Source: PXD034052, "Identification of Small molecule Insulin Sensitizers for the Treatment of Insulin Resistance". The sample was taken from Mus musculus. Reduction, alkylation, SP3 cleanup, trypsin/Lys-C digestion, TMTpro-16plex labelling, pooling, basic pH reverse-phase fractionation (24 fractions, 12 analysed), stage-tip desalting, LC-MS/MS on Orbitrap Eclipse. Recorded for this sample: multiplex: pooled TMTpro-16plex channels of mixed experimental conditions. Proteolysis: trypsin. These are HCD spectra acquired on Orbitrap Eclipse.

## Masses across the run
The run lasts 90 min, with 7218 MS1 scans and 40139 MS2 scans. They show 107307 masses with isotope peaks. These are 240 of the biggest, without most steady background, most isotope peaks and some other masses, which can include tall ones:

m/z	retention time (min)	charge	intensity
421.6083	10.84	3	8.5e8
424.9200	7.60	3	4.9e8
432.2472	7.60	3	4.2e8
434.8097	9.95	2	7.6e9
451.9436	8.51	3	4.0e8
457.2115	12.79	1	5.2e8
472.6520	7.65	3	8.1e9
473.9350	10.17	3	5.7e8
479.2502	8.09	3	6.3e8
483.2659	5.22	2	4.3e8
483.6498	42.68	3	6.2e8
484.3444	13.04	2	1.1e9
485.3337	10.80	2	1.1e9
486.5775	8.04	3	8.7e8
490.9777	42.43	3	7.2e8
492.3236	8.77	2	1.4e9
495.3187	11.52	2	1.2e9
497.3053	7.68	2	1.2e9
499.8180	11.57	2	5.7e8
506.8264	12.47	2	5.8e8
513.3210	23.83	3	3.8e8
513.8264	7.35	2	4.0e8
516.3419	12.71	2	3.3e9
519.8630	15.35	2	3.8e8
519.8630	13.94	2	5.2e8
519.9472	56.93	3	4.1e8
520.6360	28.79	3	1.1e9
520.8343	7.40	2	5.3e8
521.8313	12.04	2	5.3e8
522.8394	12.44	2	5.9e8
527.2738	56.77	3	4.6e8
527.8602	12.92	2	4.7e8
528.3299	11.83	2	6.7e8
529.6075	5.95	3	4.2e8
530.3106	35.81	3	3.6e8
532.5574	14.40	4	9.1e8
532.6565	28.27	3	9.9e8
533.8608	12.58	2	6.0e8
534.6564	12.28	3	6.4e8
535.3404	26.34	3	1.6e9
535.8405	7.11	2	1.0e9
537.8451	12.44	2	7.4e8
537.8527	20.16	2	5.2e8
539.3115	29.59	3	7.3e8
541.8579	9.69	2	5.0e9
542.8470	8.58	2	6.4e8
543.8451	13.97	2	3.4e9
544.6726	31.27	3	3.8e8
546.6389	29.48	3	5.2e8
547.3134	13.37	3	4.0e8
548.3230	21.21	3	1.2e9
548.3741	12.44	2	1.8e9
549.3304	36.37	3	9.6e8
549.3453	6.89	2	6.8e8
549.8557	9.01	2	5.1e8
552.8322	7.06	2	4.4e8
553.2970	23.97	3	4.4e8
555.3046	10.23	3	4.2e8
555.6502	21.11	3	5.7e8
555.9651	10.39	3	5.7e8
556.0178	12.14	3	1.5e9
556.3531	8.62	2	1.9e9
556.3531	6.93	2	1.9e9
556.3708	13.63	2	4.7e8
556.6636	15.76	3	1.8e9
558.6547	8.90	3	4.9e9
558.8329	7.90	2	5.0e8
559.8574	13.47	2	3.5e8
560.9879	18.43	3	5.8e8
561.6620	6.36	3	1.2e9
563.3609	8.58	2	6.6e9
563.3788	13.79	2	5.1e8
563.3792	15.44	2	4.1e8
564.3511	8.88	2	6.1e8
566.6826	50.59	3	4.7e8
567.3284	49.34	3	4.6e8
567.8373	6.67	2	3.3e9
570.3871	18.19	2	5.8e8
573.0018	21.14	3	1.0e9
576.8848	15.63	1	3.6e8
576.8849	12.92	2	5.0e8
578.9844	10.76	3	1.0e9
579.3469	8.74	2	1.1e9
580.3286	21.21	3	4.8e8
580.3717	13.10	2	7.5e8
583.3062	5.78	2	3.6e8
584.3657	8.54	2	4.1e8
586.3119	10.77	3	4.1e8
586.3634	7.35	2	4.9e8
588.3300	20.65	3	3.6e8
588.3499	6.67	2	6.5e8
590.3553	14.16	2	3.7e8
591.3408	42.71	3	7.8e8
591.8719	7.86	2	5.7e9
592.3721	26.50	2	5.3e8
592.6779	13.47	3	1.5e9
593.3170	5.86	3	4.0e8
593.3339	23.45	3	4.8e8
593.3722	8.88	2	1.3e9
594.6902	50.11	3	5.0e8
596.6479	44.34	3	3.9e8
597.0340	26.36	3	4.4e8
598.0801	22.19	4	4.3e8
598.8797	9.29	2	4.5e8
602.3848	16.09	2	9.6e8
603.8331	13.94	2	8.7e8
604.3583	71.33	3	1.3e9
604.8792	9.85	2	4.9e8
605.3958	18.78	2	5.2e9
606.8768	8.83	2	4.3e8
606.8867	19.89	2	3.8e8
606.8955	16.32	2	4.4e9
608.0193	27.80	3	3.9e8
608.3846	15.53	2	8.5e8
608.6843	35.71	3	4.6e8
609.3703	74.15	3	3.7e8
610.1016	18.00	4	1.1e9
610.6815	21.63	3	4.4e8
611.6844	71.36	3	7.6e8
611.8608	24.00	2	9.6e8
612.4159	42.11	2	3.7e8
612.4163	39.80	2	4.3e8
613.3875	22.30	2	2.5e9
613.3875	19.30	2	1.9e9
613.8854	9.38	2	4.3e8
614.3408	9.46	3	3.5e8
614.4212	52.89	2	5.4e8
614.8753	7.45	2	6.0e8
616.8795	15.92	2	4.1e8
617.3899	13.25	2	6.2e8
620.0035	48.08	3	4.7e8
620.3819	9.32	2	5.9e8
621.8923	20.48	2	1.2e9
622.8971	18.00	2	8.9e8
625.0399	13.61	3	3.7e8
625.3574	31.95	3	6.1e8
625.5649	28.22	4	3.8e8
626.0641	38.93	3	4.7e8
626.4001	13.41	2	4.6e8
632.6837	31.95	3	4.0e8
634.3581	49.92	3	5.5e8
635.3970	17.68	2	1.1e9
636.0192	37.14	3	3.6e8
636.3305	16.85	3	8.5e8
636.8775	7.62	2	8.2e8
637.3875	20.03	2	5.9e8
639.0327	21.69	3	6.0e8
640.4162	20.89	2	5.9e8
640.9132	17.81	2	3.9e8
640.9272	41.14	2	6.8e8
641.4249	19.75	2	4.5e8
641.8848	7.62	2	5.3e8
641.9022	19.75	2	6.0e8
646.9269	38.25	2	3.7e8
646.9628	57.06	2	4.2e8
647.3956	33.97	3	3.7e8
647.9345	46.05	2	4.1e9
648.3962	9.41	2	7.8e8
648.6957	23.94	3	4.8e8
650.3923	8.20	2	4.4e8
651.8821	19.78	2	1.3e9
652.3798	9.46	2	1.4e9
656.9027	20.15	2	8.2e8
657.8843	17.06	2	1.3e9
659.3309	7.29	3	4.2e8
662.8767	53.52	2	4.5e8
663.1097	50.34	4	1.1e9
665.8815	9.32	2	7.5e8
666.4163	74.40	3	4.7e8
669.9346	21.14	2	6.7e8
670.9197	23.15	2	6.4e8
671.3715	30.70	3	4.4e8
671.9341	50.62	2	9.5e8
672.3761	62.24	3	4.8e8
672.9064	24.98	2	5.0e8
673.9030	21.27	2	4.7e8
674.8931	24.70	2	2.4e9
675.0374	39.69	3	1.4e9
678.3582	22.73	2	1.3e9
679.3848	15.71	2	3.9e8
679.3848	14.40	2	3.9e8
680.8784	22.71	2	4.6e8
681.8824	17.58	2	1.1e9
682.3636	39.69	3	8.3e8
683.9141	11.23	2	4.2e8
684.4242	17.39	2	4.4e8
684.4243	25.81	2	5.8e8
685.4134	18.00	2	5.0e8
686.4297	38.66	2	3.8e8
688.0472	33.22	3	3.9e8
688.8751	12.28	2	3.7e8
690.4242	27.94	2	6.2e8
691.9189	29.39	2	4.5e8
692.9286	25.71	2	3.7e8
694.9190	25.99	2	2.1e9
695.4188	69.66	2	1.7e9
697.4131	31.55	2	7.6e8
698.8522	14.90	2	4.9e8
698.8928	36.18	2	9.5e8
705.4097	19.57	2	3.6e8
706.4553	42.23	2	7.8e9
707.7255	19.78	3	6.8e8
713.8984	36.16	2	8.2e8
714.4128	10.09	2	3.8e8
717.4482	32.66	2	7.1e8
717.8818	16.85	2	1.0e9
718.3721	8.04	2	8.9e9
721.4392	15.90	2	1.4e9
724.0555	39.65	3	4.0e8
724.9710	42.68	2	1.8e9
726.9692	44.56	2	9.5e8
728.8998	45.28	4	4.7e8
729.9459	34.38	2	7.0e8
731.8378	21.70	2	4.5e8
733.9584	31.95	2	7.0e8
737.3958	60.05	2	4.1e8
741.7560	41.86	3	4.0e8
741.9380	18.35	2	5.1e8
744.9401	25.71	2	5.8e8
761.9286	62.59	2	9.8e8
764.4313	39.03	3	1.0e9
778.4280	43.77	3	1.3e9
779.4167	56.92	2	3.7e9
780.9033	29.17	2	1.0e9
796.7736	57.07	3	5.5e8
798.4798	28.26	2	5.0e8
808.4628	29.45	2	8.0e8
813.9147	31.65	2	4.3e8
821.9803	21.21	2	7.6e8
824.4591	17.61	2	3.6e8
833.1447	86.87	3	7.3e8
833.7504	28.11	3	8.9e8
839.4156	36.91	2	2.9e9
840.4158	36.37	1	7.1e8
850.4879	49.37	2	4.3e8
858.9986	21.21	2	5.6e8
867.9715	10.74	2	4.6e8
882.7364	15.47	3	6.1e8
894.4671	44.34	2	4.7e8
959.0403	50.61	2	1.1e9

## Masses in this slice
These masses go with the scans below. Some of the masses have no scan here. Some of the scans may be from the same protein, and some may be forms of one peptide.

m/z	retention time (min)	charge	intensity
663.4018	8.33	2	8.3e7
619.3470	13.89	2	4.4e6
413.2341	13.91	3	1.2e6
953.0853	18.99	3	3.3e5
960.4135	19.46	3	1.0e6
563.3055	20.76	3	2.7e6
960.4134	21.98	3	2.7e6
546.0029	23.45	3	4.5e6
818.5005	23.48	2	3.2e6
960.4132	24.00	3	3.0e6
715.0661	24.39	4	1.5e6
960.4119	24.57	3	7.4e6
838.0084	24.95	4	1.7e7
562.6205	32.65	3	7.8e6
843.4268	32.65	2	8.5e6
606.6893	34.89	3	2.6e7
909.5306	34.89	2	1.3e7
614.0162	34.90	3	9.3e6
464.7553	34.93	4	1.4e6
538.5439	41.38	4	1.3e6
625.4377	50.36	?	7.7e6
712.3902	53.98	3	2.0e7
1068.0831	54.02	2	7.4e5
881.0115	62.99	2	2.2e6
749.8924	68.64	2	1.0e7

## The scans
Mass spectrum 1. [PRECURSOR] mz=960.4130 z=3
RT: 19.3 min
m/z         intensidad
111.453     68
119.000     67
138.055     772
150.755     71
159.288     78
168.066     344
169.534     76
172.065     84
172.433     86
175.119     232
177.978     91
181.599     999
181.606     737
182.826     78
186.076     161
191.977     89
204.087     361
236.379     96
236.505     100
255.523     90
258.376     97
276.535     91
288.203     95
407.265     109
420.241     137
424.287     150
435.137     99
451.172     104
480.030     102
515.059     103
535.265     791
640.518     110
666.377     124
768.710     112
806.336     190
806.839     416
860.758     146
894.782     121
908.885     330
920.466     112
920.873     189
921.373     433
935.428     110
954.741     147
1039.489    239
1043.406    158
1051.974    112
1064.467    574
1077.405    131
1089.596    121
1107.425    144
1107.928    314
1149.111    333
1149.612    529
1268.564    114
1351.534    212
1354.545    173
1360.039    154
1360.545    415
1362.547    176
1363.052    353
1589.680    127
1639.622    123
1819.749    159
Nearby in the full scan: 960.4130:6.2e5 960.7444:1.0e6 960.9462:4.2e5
Annotated peaks: y1 +R (175.12), y2 +L (288.20), y4 +SC[Carbamidomethyl] (535.27), y8 (935.43), y9 +E (1064.47), y15++ (806.34), y18++ +GGD (920.87), y21++ +EED (1107.43), b3 +[TMTpro]-FVD (666.38), b6 +EED (1039.49), b9 +GGD (1268.56), a1 (424.29), parent-NH3+++ (954.74), y21++ iso1 (1107.93)
Best hit: [TMTpro]-FVDEEDGGDGQAGPDEGEVDSC[Carbamidomethyl]LR with a sodium ion in place of a proton (+21.982 Da) (unlocalised)
P(correct): 0.40
Lower-ranked matches: other (0.60)
Protein: Actin-related protein 2/3 complex subunit 5 (Arpc5, Q9CPW4), if the peptide is right

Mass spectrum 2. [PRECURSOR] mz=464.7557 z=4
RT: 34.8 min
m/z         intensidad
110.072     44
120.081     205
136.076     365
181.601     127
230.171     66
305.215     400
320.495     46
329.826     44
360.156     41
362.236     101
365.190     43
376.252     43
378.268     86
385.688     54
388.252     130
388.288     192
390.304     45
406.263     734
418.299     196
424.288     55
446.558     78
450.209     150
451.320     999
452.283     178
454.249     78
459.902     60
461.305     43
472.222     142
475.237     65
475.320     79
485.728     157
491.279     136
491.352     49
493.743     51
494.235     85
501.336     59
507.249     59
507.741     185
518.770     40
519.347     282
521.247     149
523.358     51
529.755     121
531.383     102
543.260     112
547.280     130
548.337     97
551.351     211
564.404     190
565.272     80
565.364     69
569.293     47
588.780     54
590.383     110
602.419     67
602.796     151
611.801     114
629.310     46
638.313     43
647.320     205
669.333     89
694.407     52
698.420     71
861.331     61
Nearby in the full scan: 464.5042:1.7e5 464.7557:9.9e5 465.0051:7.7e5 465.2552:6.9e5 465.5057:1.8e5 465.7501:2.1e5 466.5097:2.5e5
Annotated peaks: y1 +K[TMTpro] (451.32), y2 +L (564.40), y6++ (518.77), y7++ +T (569.29), y9++ +AE (669.33), b1 +[TMTpro]-T (406.26), b2 +I (519.35), b3 +A (590.38), b2-H2O (501.34), a1 (378.27), a2 (491.35), imm. Y (136.08), intact tag (305.22)
Best hit: [TMTpro]-TIAETEAAYLK[TMTpro], carrying a calcium ion in place of two protons (+37.947 Da) at an undetermined site
P(correct): 0.90
Protein: Microtubule nucleation factor SSNA1 (Ssna1, Q9JJ94)

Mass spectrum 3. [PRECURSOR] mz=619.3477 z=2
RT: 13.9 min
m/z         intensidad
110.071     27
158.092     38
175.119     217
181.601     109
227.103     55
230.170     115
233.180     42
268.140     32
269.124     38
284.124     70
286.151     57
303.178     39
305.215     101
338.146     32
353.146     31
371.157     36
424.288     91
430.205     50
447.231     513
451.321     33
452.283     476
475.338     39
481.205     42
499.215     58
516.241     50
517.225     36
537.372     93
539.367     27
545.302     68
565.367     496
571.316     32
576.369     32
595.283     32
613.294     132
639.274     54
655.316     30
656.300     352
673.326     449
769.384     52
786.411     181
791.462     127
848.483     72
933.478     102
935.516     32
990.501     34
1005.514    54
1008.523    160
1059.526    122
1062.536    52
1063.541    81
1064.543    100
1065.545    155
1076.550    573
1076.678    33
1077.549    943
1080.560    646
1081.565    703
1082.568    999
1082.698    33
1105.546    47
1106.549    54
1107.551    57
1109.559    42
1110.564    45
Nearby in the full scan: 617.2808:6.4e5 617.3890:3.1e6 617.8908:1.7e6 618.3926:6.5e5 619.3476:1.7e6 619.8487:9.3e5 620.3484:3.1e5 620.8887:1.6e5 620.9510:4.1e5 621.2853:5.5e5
Annotated peaks: y1 +R (175.12), y2 +Q (303.18), y4 +GS (447.23), y6 +PE (673.33), y7 +I (786.41), b1 +[TMTpro]-F (452.28), b2 +I (565.37), b4 +PE (791.46), b5 +G (848.48), b6 +S (935.52), y1-NH3 (158.09), y2-NH3 (286.15), y4-NH3 (430.21), y6-H2O (655.32), y6-NH3 (656.30), y7-NH3 (769.38), a1 (424.29), a2 (537.37), PEG internal (284.12), PEGS internal (371.16), PEGSQ internal (499.22), intact tag (305.22)
Best hit: [TMTpro]-FIPEGSQR
P(correct): 0.99
Protein: Lysosomal acid glucosylceramidase (Gba1, P17439)

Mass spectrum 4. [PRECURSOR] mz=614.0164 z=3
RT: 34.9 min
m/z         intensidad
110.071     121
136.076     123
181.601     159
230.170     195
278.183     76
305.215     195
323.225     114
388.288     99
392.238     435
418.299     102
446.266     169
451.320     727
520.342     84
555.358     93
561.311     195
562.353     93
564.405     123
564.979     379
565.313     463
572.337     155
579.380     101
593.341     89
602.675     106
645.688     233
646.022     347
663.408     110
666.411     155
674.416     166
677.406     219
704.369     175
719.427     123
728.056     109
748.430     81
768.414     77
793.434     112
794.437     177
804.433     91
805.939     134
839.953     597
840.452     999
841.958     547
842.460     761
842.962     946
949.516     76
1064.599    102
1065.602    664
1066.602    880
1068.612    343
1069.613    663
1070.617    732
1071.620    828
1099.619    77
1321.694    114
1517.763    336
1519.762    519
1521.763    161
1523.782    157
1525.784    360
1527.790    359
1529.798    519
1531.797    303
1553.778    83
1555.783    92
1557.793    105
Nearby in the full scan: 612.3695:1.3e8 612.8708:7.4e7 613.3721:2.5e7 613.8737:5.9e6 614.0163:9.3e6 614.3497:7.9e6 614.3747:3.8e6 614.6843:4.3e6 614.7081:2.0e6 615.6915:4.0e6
Annotated peaks: none
Best hit: not identified

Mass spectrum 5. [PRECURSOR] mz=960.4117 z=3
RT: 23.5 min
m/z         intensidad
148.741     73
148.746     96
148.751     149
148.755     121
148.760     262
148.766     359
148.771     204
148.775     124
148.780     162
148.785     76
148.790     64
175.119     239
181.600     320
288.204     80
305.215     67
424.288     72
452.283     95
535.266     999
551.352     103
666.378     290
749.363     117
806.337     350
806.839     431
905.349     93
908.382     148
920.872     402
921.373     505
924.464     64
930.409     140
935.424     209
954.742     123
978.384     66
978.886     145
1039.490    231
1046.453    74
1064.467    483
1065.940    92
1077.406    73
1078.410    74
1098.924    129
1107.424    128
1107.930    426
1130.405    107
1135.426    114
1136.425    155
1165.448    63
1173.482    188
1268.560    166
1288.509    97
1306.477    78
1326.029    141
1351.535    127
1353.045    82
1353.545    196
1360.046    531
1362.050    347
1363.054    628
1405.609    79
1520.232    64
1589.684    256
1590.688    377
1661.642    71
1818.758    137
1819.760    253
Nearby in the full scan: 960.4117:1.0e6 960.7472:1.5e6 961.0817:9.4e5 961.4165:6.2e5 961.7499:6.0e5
Annotated peaks: y1 +R (175.12), y2 +L (288.20), y4 +SC[Carbamidomethyl] (535.27), y6 +VD (749.36), y8 +GE (935.42), y9 +E (1064.47), y15 (1589.68), y18++ +GGD[Cation:Na] (920.87), y19++ +D (978.38), y21++ +EE (1107.42), b1 +[TMTpro]-F (452.28), b2 +V (551.35), b3 +D (666.38), b5 +EE (924.46), b6 +D (1039.49), y9-H2O (1046.45), y21-NH3++ (1098.92), a1 (424.29), parent-NH3+++ (954.74), intact tag (305.22), y18++ iso1 (921.37), y19++ iso1 (978.89), y15 iso1 (1590.69)
Best hit: [TMTpro]-FVDEEDGGDGQAGPDEGEVDSC[Carbamidomethyl]LR with a sodium ion in place of a proton (+21.982 Da) (unlocalised)
P(correct): 0.90
Protein: Actin-related protein 2/3 complex subunit 5 (Arpc5, Q9CPW4)

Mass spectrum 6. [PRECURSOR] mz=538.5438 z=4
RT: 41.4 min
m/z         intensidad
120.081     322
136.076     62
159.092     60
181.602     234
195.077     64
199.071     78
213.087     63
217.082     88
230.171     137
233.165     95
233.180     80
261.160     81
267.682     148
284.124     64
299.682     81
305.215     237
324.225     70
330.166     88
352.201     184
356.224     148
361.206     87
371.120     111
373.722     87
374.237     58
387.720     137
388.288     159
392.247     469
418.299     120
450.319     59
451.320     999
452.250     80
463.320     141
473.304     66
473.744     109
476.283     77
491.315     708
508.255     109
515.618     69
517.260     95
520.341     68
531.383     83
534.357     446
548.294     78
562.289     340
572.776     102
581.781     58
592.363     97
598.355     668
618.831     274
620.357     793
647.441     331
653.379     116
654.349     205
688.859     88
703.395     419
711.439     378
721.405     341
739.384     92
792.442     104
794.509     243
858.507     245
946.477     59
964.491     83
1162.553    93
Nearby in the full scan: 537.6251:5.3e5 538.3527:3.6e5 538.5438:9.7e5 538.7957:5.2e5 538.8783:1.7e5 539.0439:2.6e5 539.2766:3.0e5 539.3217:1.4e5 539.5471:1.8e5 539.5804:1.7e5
Annotated peaks: y1 +K[TMTpro] (451.32), y2 +M[Oxidation] (598.36), y2++ (299.68), y3 +L (711.44), y3++ (356.22), y4 +F (858.51), b1 +[TMTpro]-S (392.25), b2 +V (491.32), b3 +E (620.36), b4 +T (721.41), b5 +A (792.44), b7 +GD (964.49), y2-CH4SO (534.36), y2-CH4SO++ (267.68), y3-CH4SO (647.44), y3-CH4SO++ (324.23), y4-CH4SO (794.51), b2-H2O (473.30), b4-H2O (703.40), b7-H2O (946.48), b9-H2O (1162.55), a2 (463.32), a3 (592.36), SE-H2O internal (199.07), SE internal (217.08), LF-CO internal (233.17), LF internal (261.16), VET internal (330.17), imm. F (120.08), intact tag (305.22)
Best hit: [TMTpro]-SVETAGDSELFLM[Oxidation]K[TMTpro]
P(correct): 0.99
Protein: Fascin (Fscn1, Q61553)

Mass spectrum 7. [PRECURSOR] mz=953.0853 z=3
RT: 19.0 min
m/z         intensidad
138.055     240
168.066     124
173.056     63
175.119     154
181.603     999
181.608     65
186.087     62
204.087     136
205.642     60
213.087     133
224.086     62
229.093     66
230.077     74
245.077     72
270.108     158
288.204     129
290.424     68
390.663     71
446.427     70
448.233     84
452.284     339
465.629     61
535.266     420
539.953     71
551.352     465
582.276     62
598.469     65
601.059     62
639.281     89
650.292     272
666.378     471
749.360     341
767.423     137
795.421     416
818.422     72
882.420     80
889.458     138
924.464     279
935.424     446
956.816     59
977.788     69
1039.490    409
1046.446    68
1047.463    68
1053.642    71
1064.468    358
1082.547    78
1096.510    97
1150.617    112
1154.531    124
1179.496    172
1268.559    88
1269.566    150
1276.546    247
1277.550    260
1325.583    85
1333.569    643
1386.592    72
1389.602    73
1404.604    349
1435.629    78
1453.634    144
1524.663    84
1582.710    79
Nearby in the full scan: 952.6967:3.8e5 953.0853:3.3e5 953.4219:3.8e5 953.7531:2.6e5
Relative to scan 5, the neutral mass is about 21.98 Da lighter. The peaks in common include scan 5's b5, b6, y1, y2, y4, y6, y8 and y9.
Annotated peaks: y1 +R (175.12), y2 +L (288.20), y3 +C[Carbamidomethyl] (448.23), y4 +S (535.27), y5 +D (650.29), y6 +V (749.36), y8 +GE (935.42), y9 +E (1064.47), y10 +D (1179.50), y11 +P (1276.55), y12 +G (1333.57), y13 +A (1404.60), b1 +[TMTpro]-F (452.28), b2 +V (551.35), b3 +D (666.38), b4 +E (795.42), b5 +E (924.46), b6 +D (1039.49), b7 +G (1096.51), b9 +GD (1268.56), b10 +G (1325.58), b11 +Q (1453.63), y13-H2O (1386.59), b11-H2O (1435.63), a4 (767.42), DG internal (173.06), GQ internal (186.09), PD internal (213.09), DGG internal (230.08), DE internal (245.08), GPD internal (270.11), y11 iso1 (1277.55)
Best hit: [TMTpro]-FVDEEDGGDGQAGPDEGEVDSC[Carbamidomethyl]LR
P(correct): 0.99
Protein: Actin-related protein 2/3 complex subunit 5 (Arpc5, Q9CPW4)

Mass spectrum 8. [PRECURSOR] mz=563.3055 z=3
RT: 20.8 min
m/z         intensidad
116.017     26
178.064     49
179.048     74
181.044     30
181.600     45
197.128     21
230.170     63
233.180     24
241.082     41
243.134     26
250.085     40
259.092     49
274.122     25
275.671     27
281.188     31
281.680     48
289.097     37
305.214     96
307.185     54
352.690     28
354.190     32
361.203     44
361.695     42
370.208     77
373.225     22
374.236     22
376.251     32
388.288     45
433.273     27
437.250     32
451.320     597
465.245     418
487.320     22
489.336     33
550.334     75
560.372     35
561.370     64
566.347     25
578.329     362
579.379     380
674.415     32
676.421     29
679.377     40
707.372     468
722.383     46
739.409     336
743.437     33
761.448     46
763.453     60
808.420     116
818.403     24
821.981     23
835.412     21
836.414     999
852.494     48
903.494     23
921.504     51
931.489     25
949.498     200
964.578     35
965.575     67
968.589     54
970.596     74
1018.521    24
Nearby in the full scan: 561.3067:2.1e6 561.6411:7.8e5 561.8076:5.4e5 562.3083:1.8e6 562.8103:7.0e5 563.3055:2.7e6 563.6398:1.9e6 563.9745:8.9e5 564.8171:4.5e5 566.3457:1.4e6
Annotated peaks: y1 +K[TMTpro] (451.32), y2 +Q (579.38), y3 +C[Carbamidomethyl] (739.41), y3++ (370.21), y4 +L (852.49), b1 +[TMTpro]-C[Carbamidomethyl] (465.25), b2 +I (578.33), b3 +E (707.37), b4 +E (836.41), b5 +L (949.50), y2-H2O (561.37), y2-NH3++ (281.68), y3-NH3 (722.38), y3-NH3++ (361.70), b4-H2O (818.40), b5-H2O (931.49), a1 (437.25), a2 (550.33), a3 (679.38), a4 (808.42), a5 (921.50), EE-H2O internal (241.08), IE internal (243.13), EE internal (259.09), LC[Carbamidomethyl] internal (274.12), C[Carbamidomethyl]Q internal (289.10), intact tag (305.21)
Best hit: [TMTpro]-C[Carbamidomethyl]IEELC[Carbamidomethyl]QK[TMTpro]
P(correct): 0.99
Protein: Microtubule nucleation factor SSNA1 (Ssna1, Q9JJ94)

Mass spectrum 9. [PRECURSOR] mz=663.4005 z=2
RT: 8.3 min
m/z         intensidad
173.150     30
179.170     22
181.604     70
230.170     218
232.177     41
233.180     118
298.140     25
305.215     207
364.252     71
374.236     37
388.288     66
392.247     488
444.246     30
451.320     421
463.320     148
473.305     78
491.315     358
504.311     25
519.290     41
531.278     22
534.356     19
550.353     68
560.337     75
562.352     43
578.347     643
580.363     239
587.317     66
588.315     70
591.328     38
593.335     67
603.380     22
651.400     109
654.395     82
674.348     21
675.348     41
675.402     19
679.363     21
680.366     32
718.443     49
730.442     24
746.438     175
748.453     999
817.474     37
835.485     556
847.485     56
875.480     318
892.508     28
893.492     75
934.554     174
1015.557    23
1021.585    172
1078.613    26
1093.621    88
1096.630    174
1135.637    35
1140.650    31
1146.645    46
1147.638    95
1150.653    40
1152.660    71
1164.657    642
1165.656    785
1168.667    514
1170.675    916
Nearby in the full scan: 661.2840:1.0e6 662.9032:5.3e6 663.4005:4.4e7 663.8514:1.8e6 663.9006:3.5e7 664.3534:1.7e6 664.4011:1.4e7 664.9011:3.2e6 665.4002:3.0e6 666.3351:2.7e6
Annotated peaks: y1 +K[TMTpro] (451.32), y2 +E (580.36), y3 +A (651.40), y4 +P (748.45), y5 +S (835.49), y6 +V (934.55), b1 +[TMTpro]-S (392.25), b2 +V (491.32), b3 +S (578.35), b4 +P (675.40), b5 +A (746.44), b6 +E (875.48), y2-H2O (562.35), y4-H2O (730.44), y5-H2O (817.47), b2-H2O (473.31), b3-H2O (560.34), a1 (364.25), a2 (463.32), a3 (550.35), a5 (718.44), a6 (847.49), parent-H2O++ (654.40), PAE internal (298.14), intact tag (305.22)
Best hit: [TMTpro]-SVSPAEK[TMTpro]
P(correct): 0.99
Protein: Fascin (Fscn1, Q61553)

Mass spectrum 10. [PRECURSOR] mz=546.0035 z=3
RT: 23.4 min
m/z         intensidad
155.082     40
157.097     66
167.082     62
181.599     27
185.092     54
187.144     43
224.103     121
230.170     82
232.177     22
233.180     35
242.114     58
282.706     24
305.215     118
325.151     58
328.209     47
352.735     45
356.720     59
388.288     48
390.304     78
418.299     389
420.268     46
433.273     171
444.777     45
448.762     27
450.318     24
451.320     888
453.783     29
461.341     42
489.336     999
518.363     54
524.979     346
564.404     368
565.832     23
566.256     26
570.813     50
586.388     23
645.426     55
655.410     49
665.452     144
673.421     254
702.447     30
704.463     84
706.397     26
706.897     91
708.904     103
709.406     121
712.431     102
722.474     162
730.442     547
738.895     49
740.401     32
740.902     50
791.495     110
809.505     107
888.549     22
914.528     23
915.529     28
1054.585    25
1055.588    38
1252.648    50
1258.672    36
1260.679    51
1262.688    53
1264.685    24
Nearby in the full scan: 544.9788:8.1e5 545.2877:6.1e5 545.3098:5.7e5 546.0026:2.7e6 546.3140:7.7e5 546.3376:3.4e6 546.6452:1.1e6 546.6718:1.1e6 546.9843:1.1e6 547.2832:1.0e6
Annotated peaks: y1 +K[TMTpro] (451.32), y2 +L (564.40), y2++ (282.71), y3 +T (665.45), y4 +G (722.47), y5 +S (809.51), y6++ +P (453.78), b1 +[TMTpro]-L (418.30), b2 +A (489.34), b3 +P (586.39), b4 +S (673.42), b5 +G (730.44), b7 +PS (914.53), y4-H2O (704.46), y4-H2O++ (352.74), y5-H2O (791.50), y6-H2O (888.55), y6-H2O++ (444.78), b4-H2O (655.41), b5-H2O (712.43), b9-H2O (1054.59), a1 (390.30), a2 (461.34), a4 (645.43), a5 (702.45), GP internal (155.08), PS-CO internal (157.10), PS-H2O internal (167.08), PS internal (185.09), PSG-H2O internal (224.10), PSG internal (242.11), intact tag (305.22)
Best hit: [TMTpro]-LAPSGPSGTLK[TMTpro]
P(correct): 0.99
Protein: Fascin (Fscn1, Q61553)

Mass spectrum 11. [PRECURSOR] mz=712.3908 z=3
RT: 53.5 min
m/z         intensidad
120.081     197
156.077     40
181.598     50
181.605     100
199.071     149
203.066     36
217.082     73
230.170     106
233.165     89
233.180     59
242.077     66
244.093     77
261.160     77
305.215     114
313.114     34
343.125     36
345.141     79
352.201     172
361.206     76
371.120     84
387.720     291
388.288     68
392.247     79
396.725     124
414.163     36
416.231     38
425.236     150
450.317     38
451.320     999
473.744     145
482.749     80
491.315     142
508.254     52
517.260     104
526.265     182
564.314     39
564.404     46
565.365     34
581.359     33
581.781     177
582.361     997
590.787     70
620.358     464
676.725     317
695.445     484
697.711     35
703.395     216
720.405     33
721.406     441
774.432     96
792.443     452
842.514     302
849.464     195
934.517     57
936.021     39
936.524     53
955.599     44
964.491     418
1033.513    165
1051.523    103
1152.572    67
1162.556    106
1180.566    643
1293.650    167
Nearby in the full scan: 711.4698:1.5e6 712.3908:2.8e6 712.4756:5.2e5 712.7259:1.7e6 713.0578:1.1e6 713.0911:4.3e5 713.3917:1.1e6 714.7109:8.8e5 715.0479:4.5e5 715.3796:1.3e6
Relative to scan 6, this peptide measures about 16.00 Da lighter. The peaks in common include that scan's b1, b2, b3, b4, b5, b7 and y1. Moved by the same mass: that scan's y2 to 582.36, y3 to 695.45, y4 to 842.51.
Annotated peaks: y1 +K[TMTpro] (451.32), y2 +M (582.36), y3 +L (695.45), y4 +F (842.51), y5 +L (955.60), b1 +[TMTpro]-S (392.25), b2 +V (491.32), b3 +E (620.36), b4 +T (721.41), b5 +A (792.44), b6 +G (849.46), b7 +D (964.49), b8 +S (1051.52), b9 +E (1180.57), b10 +L (1293.65), b4-H2O (703.40), b5-H2O (774.43), b8-H2O (1033.51), b9-H2O (1162.56), a9 (1152.57), SE-H2O internal (199.07), DS internal (203.07), SE internal (217.08), LF-CO internal (233.17), AGD internal (244.09), LF internal (261.16), TAGD internal (345.14), imm. F (120.08), intact tag (305.22)
Best hit: [TMTpro]-SVETAGDSELFLMK[TMTpro]
P(correct): 0.99
Protein: Fascin (Fscn1, Q61553)

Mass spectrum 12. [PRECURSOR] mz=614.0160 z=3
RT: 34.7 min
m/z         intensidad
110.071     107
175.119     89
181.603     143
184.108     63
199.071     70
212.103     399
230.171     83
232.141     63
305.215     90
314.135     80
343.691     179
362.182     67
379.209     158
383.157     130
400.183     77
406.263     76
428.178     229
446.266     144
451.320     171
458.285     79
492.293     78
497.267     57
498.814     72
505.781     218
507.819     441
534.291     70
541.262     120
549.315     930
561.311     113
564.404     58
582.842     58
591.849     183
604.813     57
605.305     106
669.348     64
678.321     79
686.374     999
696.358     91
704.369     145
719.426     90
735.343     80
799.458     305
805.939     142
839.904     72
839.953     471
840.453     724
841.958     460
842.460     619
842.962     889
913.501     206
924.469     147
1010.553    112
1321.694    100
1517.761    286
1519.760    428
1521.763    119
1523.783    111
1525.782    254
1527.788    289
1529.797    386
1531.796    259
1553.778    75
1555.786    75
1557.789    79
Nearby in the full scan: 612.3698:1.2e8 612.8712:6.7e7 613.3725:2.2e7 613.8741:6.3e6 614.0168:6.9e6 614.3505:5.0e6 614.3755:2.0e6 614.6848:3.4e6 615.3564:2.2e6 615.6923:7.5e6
Annotated peaks: y1 +K[TMTpro] (451.32), y2 +L (564.40), y7++ (561.31), y9 +AE (1321.69), b1 +[TMTpro]-T (406.26), b4 +IAE (719.43), intact tag (305.22)
Best hit: [TMTpro]-TIAETEAAYLK[TMTpro] + a sodium ion in place of a proton (+21.982 Da) (site open)
P(correct): 0.25
Lower-ranked matches: other (0.75)
Protein: Microtubule nucleation factor SSNA1 (Ssna1, Q9JJ94), if the peptide is right

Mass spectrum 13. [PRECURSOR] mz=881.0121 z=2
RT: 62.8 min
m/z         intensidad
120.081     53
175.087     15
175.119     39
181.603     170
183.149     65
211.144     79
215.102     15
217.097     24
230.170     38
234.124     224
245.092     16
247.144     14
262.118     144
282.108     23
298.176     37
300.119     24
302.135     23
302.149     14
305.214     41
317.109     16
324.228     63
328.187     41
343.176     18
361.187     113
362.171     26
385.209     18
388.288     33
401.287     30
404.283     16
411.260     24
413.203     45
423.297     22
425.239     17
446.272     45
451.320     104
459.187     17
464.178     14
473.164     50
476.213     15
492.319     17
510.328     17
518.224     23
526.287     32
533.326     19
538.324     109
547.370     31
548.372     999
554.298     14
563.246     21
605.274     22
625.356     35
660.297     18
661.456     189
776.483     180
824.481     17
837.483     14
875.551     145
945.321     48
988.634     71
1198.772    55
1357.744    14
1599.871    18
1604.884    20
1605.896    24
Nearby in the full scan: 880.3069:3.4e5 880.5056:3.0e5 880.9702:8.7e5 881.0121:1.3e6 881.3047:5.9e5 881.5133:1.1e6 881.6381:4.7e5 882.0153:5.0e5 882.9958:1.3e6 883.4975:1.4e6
Annotated peaks: y1 +K[TMTpro] (451.32), y2 +P (548.37), y3 +I (661.46), y4 +D (776.48), y5 +V (875.55), y6 +I (988.63), y8 +PI (1198.77), b2 +NF (262.12), b3 +V (361.19), b4 +D (476.21), b5 +S (563.25), b6 +P (660.30), b2-NH3 (245.09), b3-H2O (343.18), b4-NH3 (459.19), a2 (234.12), PI-CO internal (183.15), PI internal (211.14), VD internal (215.10), FV internal (247.14), DSP-H2O internal (282.11), SPI internal (298.18), DSP internal (300.12), VDS internal (302.14), PII internal (324.23), IVD internal (328.19), FVD internal (362.17), SPII internal (411.26), DSPI internal (413.20), PIIV internal (423.30), VDIP internal (425.24), PIIVD internal (538.32), imm. F (120.08), intact tag (305.21)
Best hit: NFVDSPIIVDIPK[TMTpro]
P(correct): 0.99
Protein: Lysosomal acid glucosylceramidase (Gba1, P17439)

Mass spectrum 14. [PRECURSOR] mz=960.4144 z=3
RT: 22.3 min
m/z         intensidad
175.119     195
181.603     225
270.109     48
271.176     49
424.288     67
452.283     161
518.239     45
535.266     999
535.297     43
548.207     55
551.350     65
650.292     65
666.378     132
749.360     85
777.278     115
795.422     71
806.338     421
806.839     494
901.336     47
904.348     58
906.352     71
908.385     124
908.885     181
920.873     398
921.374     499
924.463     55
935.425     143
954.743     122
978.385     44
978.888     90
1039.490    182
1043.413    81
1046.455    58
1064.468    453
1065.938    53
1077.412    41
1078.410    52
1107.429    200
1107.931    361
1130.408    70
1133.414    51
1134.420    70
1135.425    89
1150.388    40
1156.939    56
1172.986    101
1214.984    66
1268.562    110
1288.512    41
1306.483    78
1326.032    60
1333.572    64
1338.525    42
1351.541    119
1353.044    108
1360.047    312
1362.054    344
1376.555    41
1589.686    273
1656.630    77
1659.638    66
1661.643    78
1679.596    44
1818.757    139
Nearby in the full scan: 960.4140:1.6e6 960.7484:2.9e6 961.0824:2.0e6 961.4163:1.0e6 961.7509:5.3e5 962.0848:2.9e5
Same precursor as scan 5. The peaks in common include that scan's y4, y6, y8, y9, y15, y18++, y19++ and y21++.
Annotated peaks: y1 +R (175.12), y4 +SC[Carbamidomethyl]L (535.27), y5 +D (650.29), y6 +V (749.36), y8 +GE (935.43), y9 +E (1064.47), y12 +GPD (1333.57), y15 +GQA (1589.69), y18++ +GGD[Cation:Na] (920.87), y19++ +D (978.39), y21++ +EE (1107.43), b1 +[TMTpro]-F (452.28), b2 +V (551.35), b3 +D (666.38), b4 +E (795.42), b5 +E (924.46), b6 +D (1039.49), y2-NH3 (271.18), y4-NH3 (518.24), y9-H2O (1046.46), a1 (424.29), parent-NH3+++ (954.74), GPD internal (270.11), y18++ iso1 (921.37), y19++ iso1 (978.89), y21++ iso1 (1107.93)
Best hit: [TMTpro]-FVDEEDGGDGQAGPDEGEVDSC[Carbamidomethyl]LR with a sodium ion in place of a proton (+21.982 Da) (unlocalised)
P(correct): 0.90
Protein: Actin-related protein 2/3 complex subunit 5 (Arpc5, Q9CPW4)

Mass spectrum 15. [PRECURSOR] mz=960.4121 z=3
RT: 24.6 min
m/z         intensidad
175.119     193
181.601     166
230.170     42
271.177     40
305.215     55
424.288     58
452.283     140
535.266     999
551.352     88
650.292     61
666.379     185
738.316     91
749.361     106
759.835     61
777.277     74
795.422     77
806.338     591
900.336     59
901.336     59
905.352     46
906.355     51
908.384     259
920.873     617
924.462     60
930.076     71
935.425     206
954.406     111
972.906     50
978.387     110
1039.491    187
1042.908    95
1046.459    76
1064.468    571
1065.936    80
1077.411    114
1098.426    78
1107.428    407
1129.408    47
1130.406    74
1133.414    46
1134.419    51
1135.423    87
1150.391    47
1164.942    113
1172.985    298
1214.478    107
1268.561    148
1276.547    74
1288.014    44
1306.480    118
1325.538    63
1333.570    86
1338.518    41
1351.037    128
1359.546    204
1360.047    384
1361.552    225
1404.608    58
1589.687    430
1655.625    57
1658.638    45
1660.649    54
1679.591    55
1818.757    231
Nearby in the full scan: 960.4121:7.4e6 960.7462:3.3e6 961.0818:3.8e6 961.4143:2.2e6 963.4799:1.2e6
Annotated peaks: none
Best hit: no peptide assigned

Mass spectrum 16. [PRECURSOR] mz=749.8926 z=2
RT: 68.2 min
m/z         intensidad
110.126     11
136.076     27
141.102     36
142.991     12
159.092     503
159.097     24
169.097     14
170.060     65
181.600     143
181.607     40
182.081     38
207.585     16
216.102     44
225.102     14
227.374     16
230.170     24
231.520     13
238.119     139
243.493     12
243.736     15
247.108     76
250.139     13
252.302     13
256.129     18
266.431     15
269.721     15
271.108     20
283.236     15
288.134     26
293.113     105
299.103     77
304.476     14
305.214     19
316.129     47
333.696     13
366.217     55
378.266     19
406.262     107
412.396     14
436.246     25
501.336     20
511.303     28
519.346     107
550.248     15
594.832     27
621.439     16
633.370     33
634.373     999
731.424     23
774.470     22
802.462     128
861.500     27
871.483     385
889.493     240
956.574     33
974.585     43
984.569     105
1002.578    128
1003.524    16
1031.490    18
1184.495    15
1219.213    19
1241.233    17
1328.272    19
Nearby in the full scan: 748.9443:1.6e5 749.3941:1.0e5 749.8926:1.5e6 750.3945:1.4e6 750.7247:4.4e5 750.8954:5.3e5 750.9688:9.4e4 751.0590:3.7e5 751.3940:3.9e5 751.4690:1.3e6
Annotated peaks: y1 +Y (182.08), b1 +[TMTpro]-T (406.26), b2 +I (519.35), b3 +D (634.37), b4 +P (731.42), b5 +A (802.46), b6 +S (889.49), b7 +L (1002.58), y2-H2O (293.11), b2-H2O (501.34), b6-H2O (871.48), b7-H2O (984.57), a1 (378.27), a5 (774.47), a6 (861.50), a7 (974.59), PA-CO internal (141.10), PA internal (169.10), PAS-H2O internal (238.12), PAS internal (256.13), WE-CO internal (288.13), WE internal (316.13), imm. Y (136.08), imm. W (159.09), intact tag (305.21)
Best hit: [TMTpro]-TIDPASLWEY
P(correct): 0.99
Protein: Fascin (Fscn1, Q61553)

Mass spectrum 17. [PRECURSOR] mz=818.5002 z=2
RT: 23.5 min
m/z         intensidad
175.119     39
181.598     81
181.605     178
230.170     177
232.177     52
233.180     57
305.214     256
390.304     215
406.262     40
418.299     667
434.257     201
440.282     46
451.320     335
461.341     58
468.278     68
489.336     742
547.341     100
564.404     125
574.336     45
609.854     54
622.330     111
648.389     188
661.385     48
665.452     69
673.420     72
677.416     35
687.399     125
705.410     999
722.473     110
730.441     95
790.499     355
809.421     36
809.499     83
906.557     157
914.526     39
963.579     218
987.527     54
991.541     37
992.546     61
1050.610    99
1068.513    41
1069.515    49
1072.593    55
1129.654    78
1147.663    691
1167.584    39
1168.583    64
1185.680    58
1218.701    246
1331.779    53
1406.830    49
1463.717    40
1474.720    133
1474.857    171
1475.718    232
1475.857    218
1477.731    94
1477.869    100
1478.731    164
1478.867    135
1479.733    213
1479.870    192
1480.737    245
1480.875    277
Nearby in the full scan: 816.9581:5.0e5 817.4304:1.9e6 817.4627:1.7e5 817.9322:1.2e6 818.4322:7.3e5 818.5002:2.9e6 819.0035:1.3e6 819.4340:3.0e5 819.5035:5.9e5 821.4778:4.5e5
Same neutral mass as scan 10, at another charge and at about the same time. Recurring here: that scan's b4, b5, b7, y1, y2, y3, y4 and y5.
Annotated peaks: y1 +K[TMTpro] (451.32), y2 +L (564.40), y3 +T (665.45), y4 +G (722.47), y5 +S (809.50), y6 +P (906.56), y7 +G (963.58), y8 +S (1050.61), y9 +P (1147.66), y9++ (574.34), y10 +A (1218.70), y10++ (609.85), b1 +[TMTpro]-L (418.30), b2 +A (489.34), b4 +PS (673.42), b5 +G (730.44), b7 +PS (914.53), b9 +GT (1072.59), b10 +L (1185.68), y9-H2O (1129.65), a1 (390.30), a2 (461.34), intact tag (305.21)
Best hit: [TMTpro]-LAPSGPSGTLK[TMTpro]
P(correct): 0.99
Protein: Fascin (Fscn1, Q61553)

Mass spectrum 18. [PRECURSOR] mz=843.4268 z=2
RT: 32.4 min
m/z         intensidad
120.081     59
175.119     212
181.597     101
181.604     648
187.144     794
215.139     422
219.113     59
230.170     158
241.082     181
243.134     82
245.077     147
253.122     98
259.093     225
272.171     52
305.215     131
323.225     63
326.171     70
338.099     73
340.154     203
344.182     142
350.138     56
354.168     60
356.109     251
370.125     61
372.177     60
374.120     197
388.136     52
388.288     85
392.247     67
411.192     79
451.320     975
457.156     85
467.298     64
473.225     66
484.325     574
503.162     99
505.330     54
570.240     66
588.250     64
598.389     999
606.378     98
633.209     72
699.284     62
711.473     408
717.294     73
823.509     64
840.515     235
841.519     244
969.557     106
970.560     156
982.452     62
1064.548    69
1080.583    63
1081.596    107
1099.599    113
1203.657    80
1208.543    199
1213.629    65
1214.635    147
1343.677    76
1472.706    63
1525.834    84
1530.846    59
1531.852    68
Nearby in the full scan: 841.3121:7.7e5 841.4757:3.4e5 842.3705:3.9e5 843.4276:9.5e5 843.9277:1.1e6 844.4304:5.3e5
Annotated peaks: y1 +K[TMTpro] (451.32), y2 +F (598.39), y3 +L (711.47), y4 +E (840.52), y5 +E (969.56), y7 +DE (1213.63), b2 +TL (215.14), b3 +E (344.18), b4 +E (473.23), b5 +D (588.25), b6 +E (717.29), y6-H2O (1080.58), b3-H2O (326.17), b5-H2O (570.24), b6-H2O (699.28), a2 (187.14), EE-H2O internal (241.08), LE internal (243.13), ED internal (245.08), EE internal (259.09), LEE-H2O internal (354.17), EED-H2O internal (356.11), EEE-H2O internal (370.13), LEE internal (372.18), EED internal (374.12), EEE internal (388.14), EEDE internal (503.16), imm. F (120.08), intact tag (305.22), y4 iso1 (841.52)
Best hit: TLEEDEEELFK[TMTpro]
P(correct): 0.99
Protein: Ran-specific GTPase-activating protein (Ranbp1, P34022)

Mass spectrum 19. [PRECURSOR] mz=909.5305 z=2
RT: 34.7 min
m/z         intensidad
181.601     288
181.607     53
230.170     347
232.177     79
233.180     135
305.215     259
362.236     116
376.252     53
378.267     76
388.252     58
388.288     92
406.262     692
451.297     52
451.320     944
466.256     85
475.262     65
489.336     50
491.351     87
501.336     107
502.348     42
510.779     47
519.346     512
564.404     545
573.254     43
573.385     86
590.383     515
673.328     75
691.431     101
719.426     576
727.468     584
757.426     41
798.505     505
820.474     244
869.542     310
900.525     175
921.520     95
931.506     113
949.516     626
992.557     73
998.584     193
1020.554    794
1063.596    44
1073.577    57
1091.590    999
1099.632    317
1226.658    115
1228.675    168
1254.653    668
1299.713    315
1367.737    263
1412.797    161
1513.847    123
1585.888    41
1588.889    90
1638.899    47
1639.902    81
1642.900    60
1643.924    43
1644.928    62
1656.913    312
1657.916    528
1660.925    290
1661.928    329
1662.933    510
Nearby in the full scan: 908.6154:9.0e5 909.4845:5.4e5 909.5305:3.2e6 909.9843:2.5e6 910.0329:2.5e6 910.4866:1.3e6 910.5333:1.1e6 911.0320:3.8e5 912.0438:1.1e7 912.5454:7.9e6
Relative to scan 2, the neutral mass is about 37.95 Da lighter. The peaks in common include scan 2's b1, b2, b3, y1 and y2.
Annotated peaks: y1 +K[TMTpro] (451.32), y2 +L (564.40), y3 +Y (727.47), y4 +A (798.51), y5 +A (869.54), y6 +E (998.58), y7 +T (1099.63), y8 +E (1228.68), y9 +A (1299.71), y10 +I (1412.80), b1 +[TMTpro]-T (406.26), b2 +I (519.35), b3 +A (590.38), b4 +E (719.43), b5 +T (820.47), b6 +E (949.52), b7 +A (1020.55), b8 +A (1091.59), b9 +Y (1254.65), b10 +L (1367.74), b2-H2O (501.34), b6-H2O (931.51), b8-H2O (1073.58), a1 (378.27), a2 (491.35), a4 (691.43), a6 (921.52), a7 (992.56), a8 (1063.60), a9 (1226.66), parent-H2O++ (900.53), intact tag (305.22)
Best hit: [TMTpro]-TIAETEAAYLK[TMTpro]
P(correct): 0.99
Protein: Microtubule nucleation factor SSNA1 (Ssna1, Q9JJ94)

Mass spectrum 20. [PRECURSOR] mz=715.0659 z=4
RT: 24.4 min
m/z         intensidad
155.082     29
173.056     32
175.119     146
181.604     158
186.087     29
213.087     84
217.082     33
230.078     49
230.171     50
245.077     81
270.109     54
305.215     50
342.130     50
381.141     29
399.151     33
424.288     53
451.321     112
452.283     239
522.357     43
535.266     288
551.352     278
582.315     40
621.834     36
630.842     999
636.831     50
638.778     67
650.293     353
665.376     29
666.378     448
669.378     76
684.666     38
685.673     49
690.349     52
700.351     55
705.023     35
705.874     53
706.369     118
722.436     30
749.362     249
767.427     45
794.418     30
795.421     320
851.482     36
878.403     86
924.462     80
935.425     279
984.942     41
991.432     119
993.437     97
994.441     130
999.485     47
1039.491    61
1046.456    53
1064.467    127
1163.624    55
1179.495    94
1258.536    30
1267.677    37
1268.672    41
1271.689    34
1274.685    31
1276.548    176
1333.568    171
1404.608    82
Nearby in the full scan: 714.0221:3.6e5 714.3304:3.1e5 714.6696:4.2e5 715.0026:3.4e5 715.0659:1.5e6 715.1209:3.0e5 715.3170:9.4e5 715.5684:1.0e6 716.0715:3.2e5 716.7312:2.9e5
Same neutral mass as scan 7, in a different charge state, but 5 min later. Shared peaks include scan 7's y5, y6, y8, y9, y10, y11, y12 and y13.
Annotated peaks: y1 +R (175.12), y4 +SC[Carbamidomethyl]L (535.27), y5 +D (650.29), y6 +V (749.36), y7 +E (878.40), y8 +G (935.43), y9 +E (1064.47), y10 +D (1179.50), y11 +P (1276.55), y11++ (638.78), y12 +G (1333.57), y13 +A (1404.61), b1 +[TMTpro]-F (452.28), b2 +V (551.35), b3 +D (666.38), b4 +E (795.42), b5 +E (924.46), b6 +D (1039.49), y9-H2O (1046.46), y11-H2O (1258.54), a1 (424.29), a4 (767.43), GP internal (155.08), DG internal (173.06), GQ internal (186.09), PD internal (213.09), DE-CO internal (217.08), DGG internal (230.08), DE internal (245.08), GPD internal (270.11), PDE internal (342.13), GPDE internal (399.15), intact tag (305.22)
Best hit: [TMTpro]-FVDEEDGGDGQAGPDEGEVDSC[Carbamidomethyl]LR
P(correct): 0.99
Protein: Actin-related protein 2/3 complex subunit 5 (Arpc5, Q9CPW4)

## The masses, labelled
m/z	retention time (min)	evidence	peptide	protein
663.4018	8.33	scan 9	[TMTpro]-SVSPAEK[TMTpro]	Fscn1
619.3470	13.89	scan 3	[TMTpro]-FIPEGSQR	Gba1
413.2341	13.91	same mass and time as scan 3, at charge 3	[TMTpro]-FIPEGSQR	Gba1
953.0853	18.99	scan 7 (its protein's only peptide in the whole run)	[TMTpro]-FVDEEDGGDGQAGPDEGEVDSC[Carbamidomethyl]LR	Arpc5 (rests on one peptide)
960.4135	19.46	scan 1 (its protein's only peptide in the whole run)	[TMTpro]-FVDEEDGGDGQAGPDEGEVDSC[Carbamidomethyl]LR and a sodium ion in place of a proton (+21.982 Da), position not fixed by the fragments (only a guess)	Arpc5, if the peptide is right (rests on one peptide)
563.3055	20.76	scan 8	[TMTpro]-C[Carbamidomethyl]IEELC[Carbamidomethyl]QK[TMTpro]	Ssna1
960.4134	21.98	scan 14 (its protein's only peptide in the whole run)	[TMTpro]-FVDEEDGGDGQAGPDEGEVDSC[Carbamidomethyl]LR plus a sodium ion in place of a proton (+21.982 Da), site not determined	Arpc5 (rests on one peptide)
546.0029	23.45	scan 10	[TMTpro]-LAPSGPSGTLK[TMTpro]	Fscn1
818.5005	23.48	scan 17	[TMTpro]-LAPSGPSGTLK[TMTpro]	Fscn1
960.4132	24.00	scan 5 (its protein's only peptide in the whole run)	[TMTpro]-FVDEEDGGDGQAGPDEGEVDSC[Carbamidomethyl]LR, carrying a sodium ion in place of a proton (+21.982 Da) at an undetermined site	Arpc5 (rests on one peptide)
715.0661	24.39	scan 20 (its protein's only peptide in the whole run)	[TMTpro]-FVDEEDGGDGQAGPDEGEVDSC[Carbamidomethyl]LR	Arpc5 (rests on one peptide)
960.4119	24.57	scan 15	not assigned	-
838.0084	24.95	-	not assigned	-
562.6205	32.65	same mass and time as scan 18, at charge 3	TLEEDEEELFK[TMTpro]	Ranbp1
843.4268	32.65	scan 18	TLEEDEEELFK[TMTpro]	Ranbp1
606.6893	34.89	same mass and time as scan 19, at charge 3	[TMTpro]-TIAETEAAYLK[TMTpro]	Ssna1
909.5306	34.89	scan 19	[TMTpro]-TIAETEAAYLK[TMTpro]	Ssna1
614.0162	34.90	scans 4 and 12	[TMTpro]-TIAETEAAYLK[TMTpro] + a sodium ion in place of a proton (+21.982 Da) (site open) (only a guess)	Ssna1, if the peptide is right
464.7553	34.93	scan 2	[TMTpro]-TIAETEAAYLK[TMTpro] + a calcium ion in place of two protons (+37.947 Da) (site open)	Ssna1
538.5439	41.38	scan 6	[TMTpro]-SVETAGDSELFLM[Oxidation]K[TMTpro]	Fscn1
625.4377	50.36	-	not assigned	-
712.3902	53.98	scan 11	[TMTpro]-SVETAGDSELFLMK[TMTpro]	Fscn1
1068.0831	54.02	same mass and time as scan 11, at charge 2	[TMTpro]-SVETAGDSELFLMK[TMTpro]	Fscn1
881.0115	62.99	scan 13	NFVDSPIIVDIPK[TMTpro]	Gba1
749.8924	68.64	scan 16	[TMTpro]-TIDPASLWEY	Fscn1

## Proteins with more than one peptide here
- Scans 2, 8 and 19: 2 peptides of Microtubule nucleation factor SSNA1 (Ssna1, Q9JJ94). These scans cover residues 18-25 and 74-84 of its 119 residues. Scan 12 may belong here too.
- Scans 3 and 13: 2 peptides of Lysosomal acid glucosylceramidase (Gba1, P17439). These scans cover residues 414-426 and 444-451 of its 515 residues.
- Scans 6, 9, 10, 11, 16 and 17: 4 peptides of Fascin (Fscn1, Q61553). These scans cover residues 125-131, 231-241, 366-379 and 484-493 of its 493 residues.